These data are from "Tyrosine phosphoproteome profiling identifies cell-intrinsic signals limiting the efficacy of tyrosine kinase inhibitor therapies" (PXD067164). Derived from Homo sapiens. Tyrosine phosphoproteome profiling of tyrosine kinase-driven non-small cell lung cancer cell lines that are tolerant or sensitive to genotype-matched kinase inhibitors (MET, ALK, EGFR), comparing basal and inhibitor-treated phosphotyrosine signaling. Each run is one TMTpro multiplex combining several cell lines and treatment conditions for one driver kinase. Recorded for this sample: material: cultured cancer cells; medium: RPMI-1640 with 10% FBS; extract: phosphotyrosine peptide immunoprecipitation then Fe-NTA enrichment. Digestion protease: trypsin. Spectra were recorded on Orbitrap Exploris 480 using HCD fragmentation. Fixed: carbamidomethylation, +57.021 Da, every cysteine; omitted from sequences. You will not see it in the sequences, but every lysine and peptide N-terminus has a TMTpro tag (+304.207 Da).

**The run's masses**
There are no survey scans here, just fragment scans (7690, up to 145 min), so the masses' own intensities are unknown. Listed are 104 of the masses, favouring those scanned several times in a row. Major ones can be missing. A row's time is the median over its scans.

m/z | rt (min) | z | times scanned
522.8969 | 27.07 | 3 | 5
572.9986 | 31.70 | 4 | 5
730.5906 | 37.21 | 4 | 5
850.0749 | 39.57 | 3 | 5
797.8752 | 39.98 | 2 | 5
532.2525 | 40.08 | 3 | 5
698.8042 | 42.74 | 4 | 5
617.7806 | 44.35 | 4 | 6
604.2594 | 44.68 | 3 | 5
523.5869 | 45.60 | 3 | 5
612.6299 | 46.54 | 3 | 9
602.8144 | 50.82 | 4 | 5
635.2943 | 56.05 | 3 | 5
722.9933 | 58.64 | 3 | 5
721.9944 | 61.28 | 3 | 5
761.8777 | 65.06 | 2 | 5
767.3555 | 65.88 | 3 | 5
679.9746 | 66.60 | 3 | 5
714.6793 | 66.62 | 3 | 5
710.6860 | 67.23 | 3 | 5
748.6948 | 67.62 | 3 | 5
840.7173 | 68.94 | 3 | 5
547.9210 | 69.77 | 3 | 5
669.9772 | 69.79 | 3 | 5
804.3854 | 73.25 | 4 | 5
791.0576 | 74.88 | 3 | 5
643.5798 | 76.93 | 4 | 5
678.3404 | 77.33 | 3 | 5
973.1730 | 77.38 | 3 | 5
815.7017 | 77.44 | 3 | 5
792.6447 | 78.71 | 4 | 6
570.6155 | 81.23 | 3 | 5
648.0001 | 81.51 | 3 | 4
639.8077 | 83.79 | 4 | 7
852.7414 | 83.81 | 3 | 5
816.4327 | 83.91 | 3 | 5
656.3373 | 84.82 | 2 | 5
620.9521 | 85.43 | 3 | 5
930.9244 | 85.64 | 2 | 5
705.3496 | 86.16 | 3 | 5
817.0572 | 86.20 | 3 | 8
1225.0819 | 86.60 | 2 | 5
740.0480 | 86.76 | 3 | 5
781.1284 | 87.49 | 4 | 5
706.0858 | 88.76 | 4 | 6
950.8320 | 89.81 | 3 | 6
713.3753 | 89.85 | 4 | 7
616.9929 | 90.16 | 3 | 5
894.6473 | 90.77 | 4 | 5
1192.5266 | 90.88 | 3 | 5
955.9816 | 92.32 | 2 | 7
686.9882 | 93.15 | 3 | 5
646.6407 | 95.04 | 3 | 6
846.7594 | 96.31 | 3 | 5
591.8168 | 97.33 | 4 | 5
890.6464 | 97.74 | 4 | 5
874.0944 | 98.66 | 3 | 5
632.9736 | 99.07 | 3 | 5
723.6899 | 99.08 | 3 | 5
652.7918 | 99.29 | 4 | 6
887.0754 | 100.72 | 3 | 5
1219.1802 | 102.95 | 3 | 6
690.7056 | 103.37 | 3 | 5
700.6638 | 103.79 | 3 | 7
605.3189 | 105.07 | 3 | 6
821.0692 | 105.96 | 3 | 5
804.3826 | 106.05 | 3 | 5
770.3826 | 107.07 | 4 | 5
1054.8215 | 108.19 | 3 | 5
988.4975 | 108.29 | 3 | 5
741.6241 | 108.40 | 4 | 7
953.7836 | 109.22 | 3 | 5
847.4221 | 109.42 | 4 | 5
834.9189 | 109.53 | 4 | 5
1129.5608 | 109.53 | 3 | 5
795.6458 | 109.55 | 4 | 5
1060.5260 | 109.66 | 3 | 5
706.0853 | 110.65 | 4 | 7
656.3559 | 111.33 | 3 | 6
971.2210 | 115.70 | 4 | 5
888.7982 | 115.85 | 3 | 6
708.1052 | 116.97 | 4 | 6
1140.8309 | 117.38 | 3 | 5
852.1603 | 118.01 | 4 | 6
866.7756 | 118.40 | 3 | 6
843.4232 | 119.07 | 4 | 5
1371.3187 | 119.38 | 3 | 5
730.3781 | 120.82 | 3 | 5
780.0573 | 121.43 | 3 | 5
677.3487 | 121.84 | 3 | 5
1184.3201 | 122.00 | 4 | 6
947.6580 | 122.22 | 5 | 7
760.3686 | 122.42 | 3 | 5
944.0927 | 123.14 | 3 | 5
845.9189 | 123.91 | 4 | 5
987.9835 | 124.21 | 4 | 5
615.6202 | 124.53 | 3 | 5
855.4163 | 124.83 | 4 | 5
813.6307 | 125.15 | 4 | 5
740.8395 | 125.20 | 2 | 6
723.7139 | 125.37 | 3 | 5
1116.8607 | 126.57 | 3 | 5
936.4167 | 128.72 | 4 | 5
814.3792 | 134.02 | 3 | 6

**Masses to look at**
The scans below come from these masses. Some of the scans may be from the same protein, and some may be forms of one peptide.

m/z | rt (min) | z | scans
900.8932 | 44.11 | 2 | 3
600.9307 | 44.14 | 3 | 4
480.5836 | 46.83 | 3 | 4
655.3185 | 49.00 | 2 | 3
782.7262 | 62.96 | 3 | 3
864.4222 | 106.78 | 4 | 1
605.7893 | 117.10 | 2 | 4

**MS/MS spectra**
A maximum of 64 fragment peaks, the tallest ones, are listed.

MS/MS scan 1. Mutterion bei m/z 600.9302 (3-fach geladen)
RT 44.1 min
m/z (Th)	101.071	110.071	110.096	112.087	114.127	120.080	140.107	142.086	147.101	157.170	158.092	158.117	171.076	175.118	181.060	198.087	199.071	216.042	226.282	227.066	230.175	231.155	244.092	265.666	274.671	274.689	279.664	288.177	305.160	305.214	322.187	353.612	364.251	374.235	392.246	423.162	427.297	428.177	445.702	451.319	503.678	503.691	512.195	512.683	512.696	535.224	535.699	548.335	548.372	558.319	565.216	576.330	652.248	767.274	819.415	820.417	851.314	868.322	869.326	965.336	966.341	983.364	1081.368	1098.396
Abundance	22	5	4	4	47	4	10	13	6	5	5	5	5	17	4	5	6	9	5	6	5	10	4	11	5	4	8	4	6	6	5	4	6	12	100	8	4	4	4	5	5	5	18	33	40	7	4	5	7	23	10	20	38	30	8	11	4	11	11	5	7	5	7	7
Peak assignments:
| m/z | ion |
|---|---|
| 175.118 | y1 |
| 322.187 | y2 |
| 565.216 | y3 |
| 652.248 | y4 |
| 767.274 | y5 |
| 868.322 | y6 |
| 392.246 | b1 |
| 576.330 | b3 |
| 819.415 | b5 |
| 158.092 | y1-NH3 |
| 305.160 | y2-NH3 |
| 965.336 | y7-NH3 |
| 558.319 | b3-H2O |
| 364.251 | a1 |
| 548.335 | a3 |
| 244.092 | internal QD |
| 428.177 | internal PSQD |
| 101.071 | Imm-Q |
| 112.087 | Imm-R-NH3 |
| 120.080 | Imm-F |
| 216.042 | Imm-Y(ph) |
| 305.214 | whole tag |
| 869.326 | y6 iso1 |
Best match: SPSQDNTDSY(ph)FR
Confidence: 99%
Source protein: Ras GTPase-activating protein nGAP (RASAL2, Q9UJF2)

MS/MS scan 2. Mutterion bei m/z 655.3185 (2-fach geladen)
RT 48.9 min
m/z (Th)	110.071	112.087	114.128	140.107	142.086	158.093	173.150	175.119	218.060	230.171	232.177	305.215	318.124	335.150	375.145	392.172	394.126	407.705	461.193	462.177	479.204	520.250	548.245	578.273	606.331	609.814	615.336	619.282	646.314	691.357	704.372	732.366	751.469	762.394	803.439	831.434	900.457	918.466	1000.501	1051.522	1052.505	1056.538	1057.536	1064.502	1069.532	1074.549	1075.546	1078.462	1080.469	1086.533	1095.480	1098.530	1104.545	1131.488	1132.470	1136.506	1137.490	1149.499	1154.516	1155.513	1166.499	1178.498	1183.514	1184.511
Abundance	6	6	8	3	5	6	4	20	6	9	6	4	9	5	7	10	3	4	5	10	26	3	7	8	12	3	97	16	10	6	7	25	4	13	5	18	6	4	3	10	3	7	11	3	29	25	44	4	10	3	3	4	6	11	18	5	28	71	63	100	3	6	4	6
Peak assignments:
| m/z | ion |
|---|---|
| 175.119 | y1 |
| 335.150 | y2 |
| 392.172 | y3 |
| 479.204 | y4 |
| 578.273 | y5 |
| 691.357 | y6 |
| 762.394 | y7 |
| 548.245 | b1 |
| 619.282 | b2 |
| 732.366 | b3 |
| 831.434 | b4 |
| 918.466 | b5 |
| 158.093 | y1-NH3 |
| 318.124 | y2-NH3 |
| 375.145 | y3-NH3 |
| 461.193 | y4-H2O |
| 462.177 | y4-NH3 |
| 900.457 | b5-H2O |
| 520.250 | a1 |
| 704.372 | a3 |
| 803.439 | a4 |
| 606.331 | precursor-H3PO4^2 |
| 646.314 | precursor-H2O^2 |
| 112.087 | Imm-R-NH3 |
| 305.215 | whole tag |
Best match: Y(ph)ALVSGCR
Confidence: 99%
Source protein: Protein FAM83F (FAM83F, Q8NEG4)

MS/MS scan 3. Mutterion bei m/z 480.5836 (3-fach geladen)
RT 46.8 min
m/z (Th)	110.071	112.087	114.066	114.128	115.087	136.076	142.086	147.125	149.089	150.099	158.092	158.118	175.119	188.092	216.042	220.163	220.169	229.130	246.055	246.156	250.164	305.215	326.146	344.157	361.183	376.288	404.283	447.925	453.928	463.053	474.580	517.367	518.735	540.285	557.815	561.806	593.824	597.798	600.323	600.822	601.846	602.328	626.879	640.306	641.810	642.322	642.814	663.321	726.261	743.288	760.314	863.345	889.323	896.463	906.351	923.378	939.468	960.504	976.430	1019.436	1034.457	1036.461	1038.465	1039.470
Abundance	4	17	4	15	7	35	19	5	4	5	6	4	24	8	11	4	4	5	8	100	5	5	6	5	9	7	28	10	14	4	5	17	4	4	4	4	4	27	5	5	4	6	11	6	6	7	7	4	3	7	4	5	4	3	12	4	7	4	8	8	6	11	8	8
Peak assignments:
| m/z | ion |
|---|---|
| 175.119 | y1 |
| 246.156 | y2 |
| 361.183 | y3 |
| 760.314 | y5 |
| 923.378 | y6 |
| 1036.461 | y7 |
| 518.735 | y7^2 |
| 404.283 | b1 |
| 517.367 | b2 |
| 540.285 | b5^2 |
| 597.798 | b6^2 |
| 158.092 | y1-NH3 |
| 229.130 | y2-NH3 |
| 344.157 | y3-NH3 |
| 743.288 | y5-NH3 |
| 906.351 | y6-NH3 |
| 1019.436 | y7-NH3 |
| 376.288 | a1 |
| 447.925 | precursor-H3PO4^3 |
| 474.580 | precursor-H2O^3 |
| 112.087 | Imm-R-NH3 |
| 136.076 | Imm-Y |
| 216.042 | Imm-Y(ph) |
| 305.215 | whole tag |
Best match: VLYY(ph)RDAR
Confidence: 60%
Close rivals: VLY(ph)YRDAR - 40%
Source protein: Proteasome subunit beta type-4 (PSMB4, P28070)

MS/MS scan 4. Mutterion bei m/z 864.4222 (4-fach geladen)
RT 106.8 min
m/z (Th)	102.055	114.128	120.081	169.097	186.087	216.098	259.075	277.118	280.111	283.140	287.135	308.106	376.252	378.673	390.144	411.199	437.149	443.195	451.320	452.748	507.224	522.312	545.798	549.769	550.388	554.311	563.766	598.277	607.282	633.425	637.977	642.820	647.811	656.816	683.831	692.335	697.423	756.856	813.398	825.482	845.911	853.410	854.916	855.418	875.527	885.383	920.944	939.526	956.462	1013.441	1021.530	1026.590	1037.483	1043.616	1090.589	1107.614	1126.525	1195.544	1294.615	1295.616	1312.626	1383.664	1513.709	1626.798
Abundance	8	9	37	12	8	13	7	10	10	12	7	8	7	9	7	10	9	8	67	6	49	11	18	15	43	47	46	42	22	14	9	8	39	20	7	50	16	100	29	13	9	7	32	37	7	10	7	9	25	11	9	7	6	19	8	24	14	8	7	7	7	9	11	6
Peak assignments:
| m/z | ion |
|---|---|
| 451.320 | y1 |
| 550.388 | y2 |
| 697.423 | y3 |
| 825.482 | y4 |
| 939.526 | y5 |
| 1107.614 | y7 |
| 554.311 | y7^2 |
| 376.252 | b1 |
| 378.673 | b3^2 |
| 885.383 | b4 |
| 443.195 | b4^2 |
| 1013.441 | b5 |
| 507.224 | b5^2 |
| 1126.525 | b6 |
| 563.766 | b6^2 |
| 607.282 | b7^2 |
| 1312.626 | b8 |
| 656.816 | b8^2 |
| 1383.664 | b9 |
| 692.335 | b9^2 |
| 756.856 | b10^2 |
| 813.398 | b11^2 |
| 920.944 | b13^2 |
| 956.462 | b14^2 |
| 633.425 | y3-CH4SO |
| 875.527 | y5-CH4SO |
| 1043.616 | y7-CH4SO |
| 1090.589 | y7-NH3 |
| 522.312 | y7-CH4SO^2 |
| 545.798 | y7-NH3^2 |
| 1195.544 | b7-H2O |
| 598.277 | b7-H2O^2 |
| 1294.615 | b8-H2O |
| 647.811 | b8-H2O^2 |
| 854.916 | b12-H2O^2 |
| 169.097 | internal PA |
| 186.087 | internal NA |
| 216.098 | internal TN |
| 277.118 | internal FE |
| 280.111 | internal CF-CO |
| 283.140 | internal PAN |
| 287.135 | internal TNA |
| 308.106 | internal CF |
| 390.144 | internal NQM(ox) |
| 411.199 | internal PANQ |
| 437.149 | internal CFE |
| 102.055 | Imm-E |
| 120.081 | Imm-F |
| 855.418 | b12-H2O^2 iso1 |
| 1295.616 | b8-H2O iso1 |
Best match: AY(ph)HEQLSVAEITNACFEPANQM(ox)VK
Confidence: 99%
Source protein: Tubulin alpha-1A chain (TUBA1A, Q71U36) (or a close relative)

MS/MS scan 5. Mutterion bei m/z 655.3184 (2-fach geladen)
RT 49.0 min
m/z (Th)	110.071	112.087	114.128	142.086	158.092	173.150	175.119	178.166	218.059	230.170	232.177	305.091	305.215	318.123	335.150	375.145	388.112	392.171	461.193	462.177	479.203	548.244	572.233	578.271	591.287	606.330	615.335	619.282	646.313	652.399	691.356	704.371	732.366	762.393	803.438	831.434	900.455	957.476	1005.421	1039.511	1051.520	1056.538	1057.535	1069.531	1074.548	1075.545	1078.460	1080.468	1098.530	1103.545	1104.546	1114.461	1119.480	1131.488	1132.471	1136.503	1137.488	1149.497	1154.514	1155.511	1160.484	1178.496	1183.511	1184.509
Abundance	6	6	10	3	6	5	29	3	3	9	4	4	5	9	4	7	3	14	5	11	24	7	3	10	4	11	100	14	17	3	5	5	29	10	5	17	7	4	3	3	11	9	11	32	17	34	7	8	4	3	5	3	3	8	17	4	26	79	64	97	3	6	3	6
The same precursor as scan 2 and at about the same time. Shared peaks include scan 2's b4, y1, y2, y3, y4, y5, y6 and y7.
Peak assignments:
| m/z | ion |
|---|---|
| 175.119 | y1 |
| 335.150 | y2 |
| 392.171 | y3 |
| 479.203 | y4 |
| 578.271 | y5 |
| 691.356 | y6 |
| 762.393 | y7 |
| 548.244 | b1 |
| 619.282 | b2 |
| 732.366 | b3 |
| 831.434 | b4 |
| 158.092 | y1-NH3 |
| 318.123 | y2-NH3 |
| 375.145 | y3-NH3 |
| 461.193 | y4-H2O |
| 462.177 | y4-NH3 |
| 900.455 | b5-H2O |
| 957.476 | b6-H2O |
| 591.287 | a2 |
| 704.371 | a3 |
| 803.438 | a4 |
| 606.330 | precursor-H3PO4^2 |
| 646.313 | precursor-H2O^2 |
| 305.091 | internal SGC |
| 112.087 | Imm-R-NH3 |
| 305.215 | whole tag |
Best match: Y(ph)ALVSGCR
Confidence: 99%
Source protein: Protein FAM83F (FAM83F, Q8NEG4)

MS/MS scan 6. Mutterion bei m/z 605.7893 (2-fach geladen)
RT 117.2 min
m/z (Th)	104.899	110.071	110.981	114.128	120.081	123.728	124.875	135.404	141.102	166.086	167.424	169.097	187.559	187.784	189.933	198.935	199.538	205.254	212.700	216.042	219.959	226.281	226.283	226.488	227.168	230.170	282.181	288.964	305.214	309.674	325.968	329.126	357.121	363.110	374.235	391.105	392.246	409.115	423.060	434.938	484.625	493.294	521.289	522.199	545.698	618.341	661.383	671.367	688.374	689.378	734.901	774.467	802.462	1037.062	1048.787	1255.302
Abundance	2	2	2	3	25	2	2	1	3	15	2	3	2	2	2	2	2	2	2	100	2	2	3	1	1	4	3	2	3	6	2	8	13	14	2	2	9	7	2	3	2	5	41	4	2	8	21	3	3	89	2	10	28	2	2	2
Peak assignments:
| m/z | ion |
|---|---|
| 166.086 | y1 |
| 409.115 | y2 |
| 522.199 | y3 |
| 392.246 | b1 |
| 521.289 | b2 |
| 618.341 | b3 |
| 689.378 | b4 |
| 802.462 | b5 |
| 391.105 | y2-H2O |
| 671.367 | b4-H2O |
| 493.294 | a2 |
| 661.383 | a4 |
| 774.467 | a5 |
| 141.102 | internal PA-CO |
| 169.097 | internal PA |
| 282.181 | internal PAL |
| 329.126 | internal LY(ph)-CO |
| 357.121 | internal LY(ph) |
| 120.081 | Imm-F |
| 216.042 | Imm-Y(ph) |
| 305.214 | whole tag |
Best match: SEPALY(ph)F
Confidence: 99%
Source protein: Taperin (TPRN, Q4KMQ1)

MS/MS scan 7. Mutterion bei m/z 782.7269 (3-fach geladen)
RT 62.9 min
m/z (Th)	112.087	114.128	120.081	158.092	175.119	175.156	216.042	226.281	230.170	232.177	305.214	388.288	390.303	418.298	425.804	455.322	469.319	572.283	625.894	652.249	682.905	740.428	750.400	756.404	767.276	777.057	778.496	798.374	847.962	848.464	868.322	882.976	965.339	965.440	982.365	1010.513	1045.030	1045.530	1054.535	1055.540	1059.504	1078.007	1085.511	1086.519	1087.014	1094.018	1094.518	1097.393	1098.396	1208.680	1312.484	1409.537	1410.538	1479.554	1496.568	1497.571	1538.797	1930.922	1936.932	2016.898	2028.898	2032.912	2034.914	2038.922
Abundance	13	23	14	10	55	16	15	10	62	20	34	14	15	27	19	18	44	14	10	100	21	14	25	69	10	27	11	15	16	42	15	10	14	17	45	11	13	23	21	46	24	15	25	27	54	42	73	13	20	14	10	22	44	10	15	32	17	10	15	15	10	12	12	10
Relative to scan 1, this peptide measures about 545.39 Da heavier. Shared peaks include that scan's y1, y4, y5 and y6.
Peak assignments:
| m/z | ion |
|---|---|
| 175.119 | y1 |
| 652.249 | y4 |
| 767.276 | y5 |
| 868.322 | y6 |
| 982.365 | y7 |
| 1097.393 | y8 |
| 1312.484 | y10 |
| 1409.537 | y11 |
| 1496.568 | y12 |
| 418.298 | b1 |
| 425.804 | b2^2 |
| 469.319 | b3^2 |
| 682.905 | b7^2 |
| 847.962 | b10^2 |
| 1086.519 | b13^2 |
| 158.092 | y1-NH3 |
| 965.339 | y7-NH3 |
| 1479.554 | y12-NH3 |
| 1078.007 | b13-NH3^2 |
| 390.303 | a1 |
| 777.057 | precursor-NH3^3 |
| 112.087 | Imm-R-NH3 |
| 120.081 | Imm-F |
| 216.042 | Imm-Y(ph) |
| 305.214 | whole tag |
| 1087.014 | b13^2 iso1 |
Best match: LKSPSQDNTDSY(ph)FR
Confidence: 99%
Source protein: Ras GTPase-activating protein nGAP (RASAL2, Q9UJF2)

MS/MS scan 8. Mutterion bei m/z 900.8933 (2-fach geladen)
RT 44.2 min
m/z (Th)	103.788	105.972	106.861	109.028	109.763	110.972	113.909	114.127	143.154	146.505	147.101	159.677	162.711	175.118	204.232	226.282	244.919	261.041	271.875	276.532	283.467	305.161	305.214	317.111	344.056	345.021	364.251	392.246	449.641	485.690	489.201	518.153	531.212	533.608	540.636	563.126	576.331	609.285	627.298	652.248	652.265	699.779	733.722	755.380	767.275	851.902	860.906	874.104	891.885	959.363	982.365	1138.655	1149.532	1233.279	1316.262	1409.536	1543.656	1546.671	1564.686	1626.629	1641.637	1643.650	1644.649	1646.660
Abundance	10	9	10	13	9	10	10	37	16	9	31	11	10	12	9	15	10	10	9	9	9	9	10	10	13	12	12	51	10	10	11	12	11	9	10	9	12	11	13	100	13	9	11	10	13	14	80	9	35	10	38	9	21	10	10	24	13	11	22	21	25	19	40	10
Same neutral mass as scan 1, at another charge and at about the same time. The peaks in common include that scan's b1, b3, y1, y4 and y5.
Peak assignments:
| m/z | ion |
|---|---|
| 175.118 | y1 |
| 652.248 | y4 |
| 767.275 | y5 |
| 982.365 | y7 |
| 1409.536 | y11 |
| 392.246 | b1 |
| 576.331 | b3 |
| 1149.532 | b8 |
| 305.161 | y2-NH3 |
| 364.251 | a1 |
| 851.902 | precursor-H3PO4^2 |
| 891.885 | precursor-H2O^2 |
| 305.214 | whole tag |
Best match: SPSQDNTDSY(ph)FR
Confidence: 99%
Source protein: Ras GTPase-activating protein nGAP (RASAL2, Q9UJF2)

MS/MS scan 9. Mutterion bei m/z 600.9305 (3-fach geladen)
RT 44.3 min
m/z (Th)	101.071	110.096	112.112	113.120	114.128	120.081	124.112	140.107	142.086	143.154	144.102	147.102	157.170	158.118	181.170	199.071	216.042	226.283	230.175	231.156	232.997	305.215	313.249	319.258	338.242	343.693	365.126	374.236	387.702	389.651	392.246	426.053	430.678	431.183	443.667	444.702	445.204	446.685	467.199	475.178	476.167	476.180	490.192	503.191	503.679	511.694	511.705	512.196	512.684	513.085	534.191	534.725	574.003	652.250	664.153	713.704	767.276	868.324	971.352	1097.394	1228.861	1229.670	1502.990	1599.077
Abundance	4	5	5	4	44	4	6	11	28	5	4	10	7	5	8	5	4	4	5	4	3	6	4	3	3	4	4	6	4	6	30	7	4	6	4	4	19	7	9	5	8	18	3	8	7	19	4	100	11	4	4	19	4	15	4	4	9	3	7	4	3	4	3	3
Same precursor as scan 1 and at about the same time. The peaks in common include that scan's b1, y4, y5 and y6.
Peak assignments:
| m/z | ion |
|---|---|
| 652.250 | y4 |
| 767.276 | y5 |
| 868.324 | y6 |
| 1097.394 | y8 |
| 392.246 | b1 |
| 101.071 | Imm-Q |
| 120.081 | Imm-F |
| 216.042 | Imm-Y(ph) |
| 305.215 | whole tag |
Best match: SPSQDNTDSY(ph)FR
Confidence: 90%
Source protein: Ras GTPase-activating protein nGAP (RASAL2, Q9UJF2)

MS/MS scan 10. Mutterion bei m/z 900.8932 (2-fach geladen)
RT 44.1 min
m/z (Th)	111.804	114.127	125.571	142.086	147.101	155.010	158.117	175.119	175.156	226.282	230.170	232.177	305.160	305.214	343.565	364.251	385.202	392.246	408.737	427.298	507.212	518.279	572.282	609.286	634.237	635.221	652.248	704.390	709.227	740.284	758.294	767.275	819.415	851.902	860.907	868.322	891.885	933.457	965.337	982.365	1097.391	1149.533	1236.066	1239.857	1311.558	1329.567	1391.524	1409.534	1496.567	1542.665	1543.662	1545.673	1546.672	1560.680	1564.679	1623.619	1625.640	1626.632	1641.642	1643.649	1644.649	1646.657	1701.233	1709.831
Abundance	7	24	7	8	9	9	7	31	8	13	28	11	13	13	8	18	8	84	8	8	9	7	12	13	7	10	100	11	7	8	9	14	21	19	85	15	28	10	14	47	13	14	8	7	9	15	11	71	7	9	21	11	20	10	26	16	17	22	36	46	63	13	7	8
Same precursor as scan 8 and at about the same time. The peaks in common include scan 8's b1, b8, y1, y4, y5, y7 and y11.
Peak assignments:
| m/z | ion |
|---|---|
| 175.119 | y1 |
| 652.248 | y4 |
| 767.275 | y5 |
| 868.322 | y6 |
| 982.365 | y7 |
| 1097.391 | y8 |
| 1409.534 | y11 |
| 392.246 | b1 |
| 704.390 | b4 |
| 819.415 | b5 |
| 933.457 | b6 |
| 1149.533 | b8 |
| 305.160 | y2-NH3 |
| 634.237 | y4-H2O |
| 635.221 | y4-NH3 |
| 965.337 | y7-NH3 |
| 1391.524 | y11-H2O |
| 364.251 | a1 |
| 851.902 | precursor-H3PO4^2 |
| 891.885 | precursor-H2O^2 |
| 305.214 | whole tag |
Best match: SPSQDNTDSY(ph)FR
Confidence: 99%
Source protein: Ras GTPase-activating protein nGAP (RASAL2, Q9UJF2)

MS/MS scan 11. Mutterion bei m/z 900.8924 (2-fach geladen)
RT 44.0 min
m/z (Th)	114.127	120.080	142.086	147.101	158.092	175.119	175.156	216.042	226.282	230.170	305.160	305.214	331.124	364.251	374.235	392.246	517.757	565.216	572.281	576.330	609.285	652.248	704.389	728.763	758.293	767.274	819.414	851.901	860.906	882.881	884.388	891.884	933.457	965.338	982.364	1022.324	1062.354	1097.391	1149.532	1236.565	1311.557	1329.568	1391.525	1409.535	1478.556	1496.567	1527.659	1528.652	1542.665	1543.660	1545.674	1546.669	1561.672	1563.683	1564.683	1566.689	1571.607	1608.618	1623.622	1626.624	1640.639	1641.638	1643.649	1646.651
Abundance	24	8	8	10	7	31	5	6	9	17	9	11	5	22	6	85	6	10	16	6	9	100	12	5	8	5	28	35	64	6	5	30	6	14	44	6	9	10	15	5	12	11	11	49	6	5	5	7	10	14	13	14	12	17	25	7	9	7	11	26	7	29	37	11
Same neutral mass as scan 9, at another charge and at about the same time. The peaks in common include scan 9's b1, y4, y5 and y8.
Peak assignments:
| m/z | ion |
|---|---|
| 175.119 | y1 |
| 565.216 | y3 |
| 652.248 | y4 |
| 767.274 | y5 |
| 982.364 | y7 |
| 1097.391 | y8 |
| 1409.535 | y11 |
| 392.246 | b1 |
| 576.330 | b3 |
| 704.389 | b4 |
| 819.414 | b5 |
| 933.457 | b6 |
| 1149.532 | b8 |
| 1236.565 | b9 |
| 158.092 | y1-NH3 |
| 305.160 | y2-NH3 |
| 965.338 | y7-NH3 |
| 1391.525 | y11-H2O |
| 364.251 | a1 |
| 851.901 | precursor-H3PO4^2 |
| 891.884 | precursor-H2O^2 |
| 331.124 | internal SQD |
| 120.080 | Imm-F |
| 216.042 | Imm-Y(ph) |
| 305.214 | whole tag |
Best match: SPSQDNTDSY(ph)FR
Confidence: 99%
Source protein: Ras GTPase-activating protein nGAP (RASAL2, Q9UJF2)

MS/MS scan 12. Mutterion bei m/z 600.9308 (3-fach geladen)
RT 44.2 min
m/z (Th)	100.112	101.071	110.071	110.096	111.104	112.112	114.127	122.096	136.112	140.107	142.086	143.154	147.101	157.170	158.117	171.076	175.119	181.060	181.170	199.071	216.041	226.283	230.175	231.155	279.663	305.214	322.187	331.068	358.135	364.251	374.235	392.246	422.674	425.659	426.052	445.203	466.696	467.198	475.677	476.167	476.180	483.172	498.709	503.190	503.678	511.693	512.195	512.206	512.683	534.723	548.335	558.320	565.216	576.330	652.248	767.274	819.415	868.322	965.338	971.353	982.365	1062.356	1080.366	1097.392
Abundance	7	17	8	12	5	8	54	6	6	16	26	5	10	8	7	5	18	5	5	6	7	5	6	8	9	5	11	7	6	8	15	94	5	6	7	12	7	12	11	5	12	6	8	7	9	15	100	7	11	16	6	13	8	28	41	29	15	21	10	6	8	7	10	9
Same neutral mass as scan 11, at another charge and at about the same time. Recurring here: scan 11's b3, b5, y1, y3, y4, y5, y7 and y8.
Peak assignments:
| m/z | ion |
|---|---|
| 175.119 | y1 |
| 322.187 | y2 |
| 565.216 | y3 |
| 652.248 | y4 |
| 767.274 | y5 |
| 868.322 | y6 |
| 982.365 | y7 |
| 1097.392 | y8 |
| 392.246 | b1 |
| 576.330 | b3 |
| 819.415 | b5 |
| 425.659 | y6-H2O^2 |
| 965.338 | y7-NH3 |
| 483.172 | y7-NH3^2 |
| 1080.366 | y8-NH3 |
| 558.320 | b3-H2O |
| 364.251 | a1 |
| 548.335 | a3 |
| 358.135 | internal QDN |
| 101.071 | Imm-Q |
| 216.041 | Imm-Y(ph) |
| 305.214 | whole tag |
Best match: SPSQDNTDSY(ph)FR
Confidence: 99%
Source protein: Ras GTPase-activating protein nGAP (RASAL2, Q9UJF2)

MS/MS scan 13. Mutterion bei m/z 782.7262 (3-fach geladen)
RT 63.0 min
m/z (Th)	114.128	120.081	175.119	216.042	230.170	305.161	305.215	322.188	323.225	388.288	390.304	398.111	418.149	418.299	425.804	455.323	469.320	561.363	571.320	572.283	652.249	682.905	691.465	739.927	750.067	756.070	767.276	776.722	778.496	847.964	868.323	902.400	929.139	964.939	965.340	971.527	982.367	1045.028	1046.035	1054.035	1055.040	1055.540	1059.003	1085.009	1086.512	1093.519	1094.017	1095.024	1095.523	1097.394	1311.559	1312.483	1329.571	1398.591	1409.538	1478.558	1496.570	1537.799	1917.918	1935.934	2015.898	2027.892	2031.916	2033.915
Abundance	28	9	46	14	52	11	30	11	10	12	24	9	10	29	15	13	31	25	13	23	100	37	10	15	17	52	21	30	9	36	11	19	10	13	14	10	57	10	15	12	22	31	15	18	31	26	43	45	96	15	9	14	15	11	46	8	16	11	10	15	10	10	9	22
Same precursor as scan 7 and at about the same time. The peaks in common include scan 7's y4, y5, y6, y7, y8, y10, y11 and y12.
Peak assignments:
| m/z | ion |
|---|---|
| 175.119 | y1 |
| 322.188 | y2 |
| 652.249 | y4 |
| 767.276 | y5 |
| 868.323 | y6 |
| 982.367 | y7 |
| 1097.394 | y8 |
| 1312.483 | y10 |
| 1409.538 | y11 |
| 1496.570 | y12 |
| 964.939 | y13^2 |
| 418.299 | b1 |
| 425.804 | b2^2 |
| 469.320 | b3^2 |
| 561.363 | b5^2 |
| 682.905 | b7^2 |
| 739.927 | b8^2 |
| 847.964 | b10^2 |
| 305.161 | y2-NH3 |
| 965.340 | y7-NH3 |
| 1478.558 | y12-H2O |
| 390.304 | a1 |
| 750.067 | precursor-H3PO4^3 |
| 776.722 | precursor-H2O^3 |
| 120.081 | Imm-F |
| 216.042 | Imm-Y(ph) |
| 305.215 | whole tag |
Best match: LKSPSQDNTDSY(ph)FR
Confidence: 99%
Source protein: Ras GTPase-activating protein nGAP (RASAL2, Q9UJF2)

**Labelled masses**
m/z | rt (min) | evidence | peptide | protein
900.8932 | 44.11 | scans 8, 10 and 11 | SPSQDNTDSY(ph)FR | RASAL2
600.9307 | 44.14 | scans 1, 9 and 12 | SPSQDNTDSY(ph)FR | RASAL2
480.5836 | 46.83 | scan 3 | VLYY(ph)RDAR (site uncertain) | PSMB4
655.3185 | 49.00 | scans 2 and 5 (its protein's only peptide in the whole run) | Y(ph)ALVSGCR | FAM83F (rests on one peptide)
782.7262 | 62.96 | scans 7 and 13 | LKSPSQDNTDSY(ph)FR | RASAL2
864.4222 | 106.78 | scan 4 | AY(ph)HEQLSVAEITNACFEPANQM(ox)VK | TUBA1A (or a close relative)
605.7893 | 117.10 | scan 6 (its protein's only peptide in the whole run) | SEPALY(ph)F | TPRN (rests on one peptide)

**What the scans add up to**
- Scans 1, 7, 8, 9, 10, 11, 12 and 13: 2 peptides of Ras GTPase-activating protein nGAP (RASAL2, Q9UJF2). These scans cover residues 661-674 of its 1139 residues.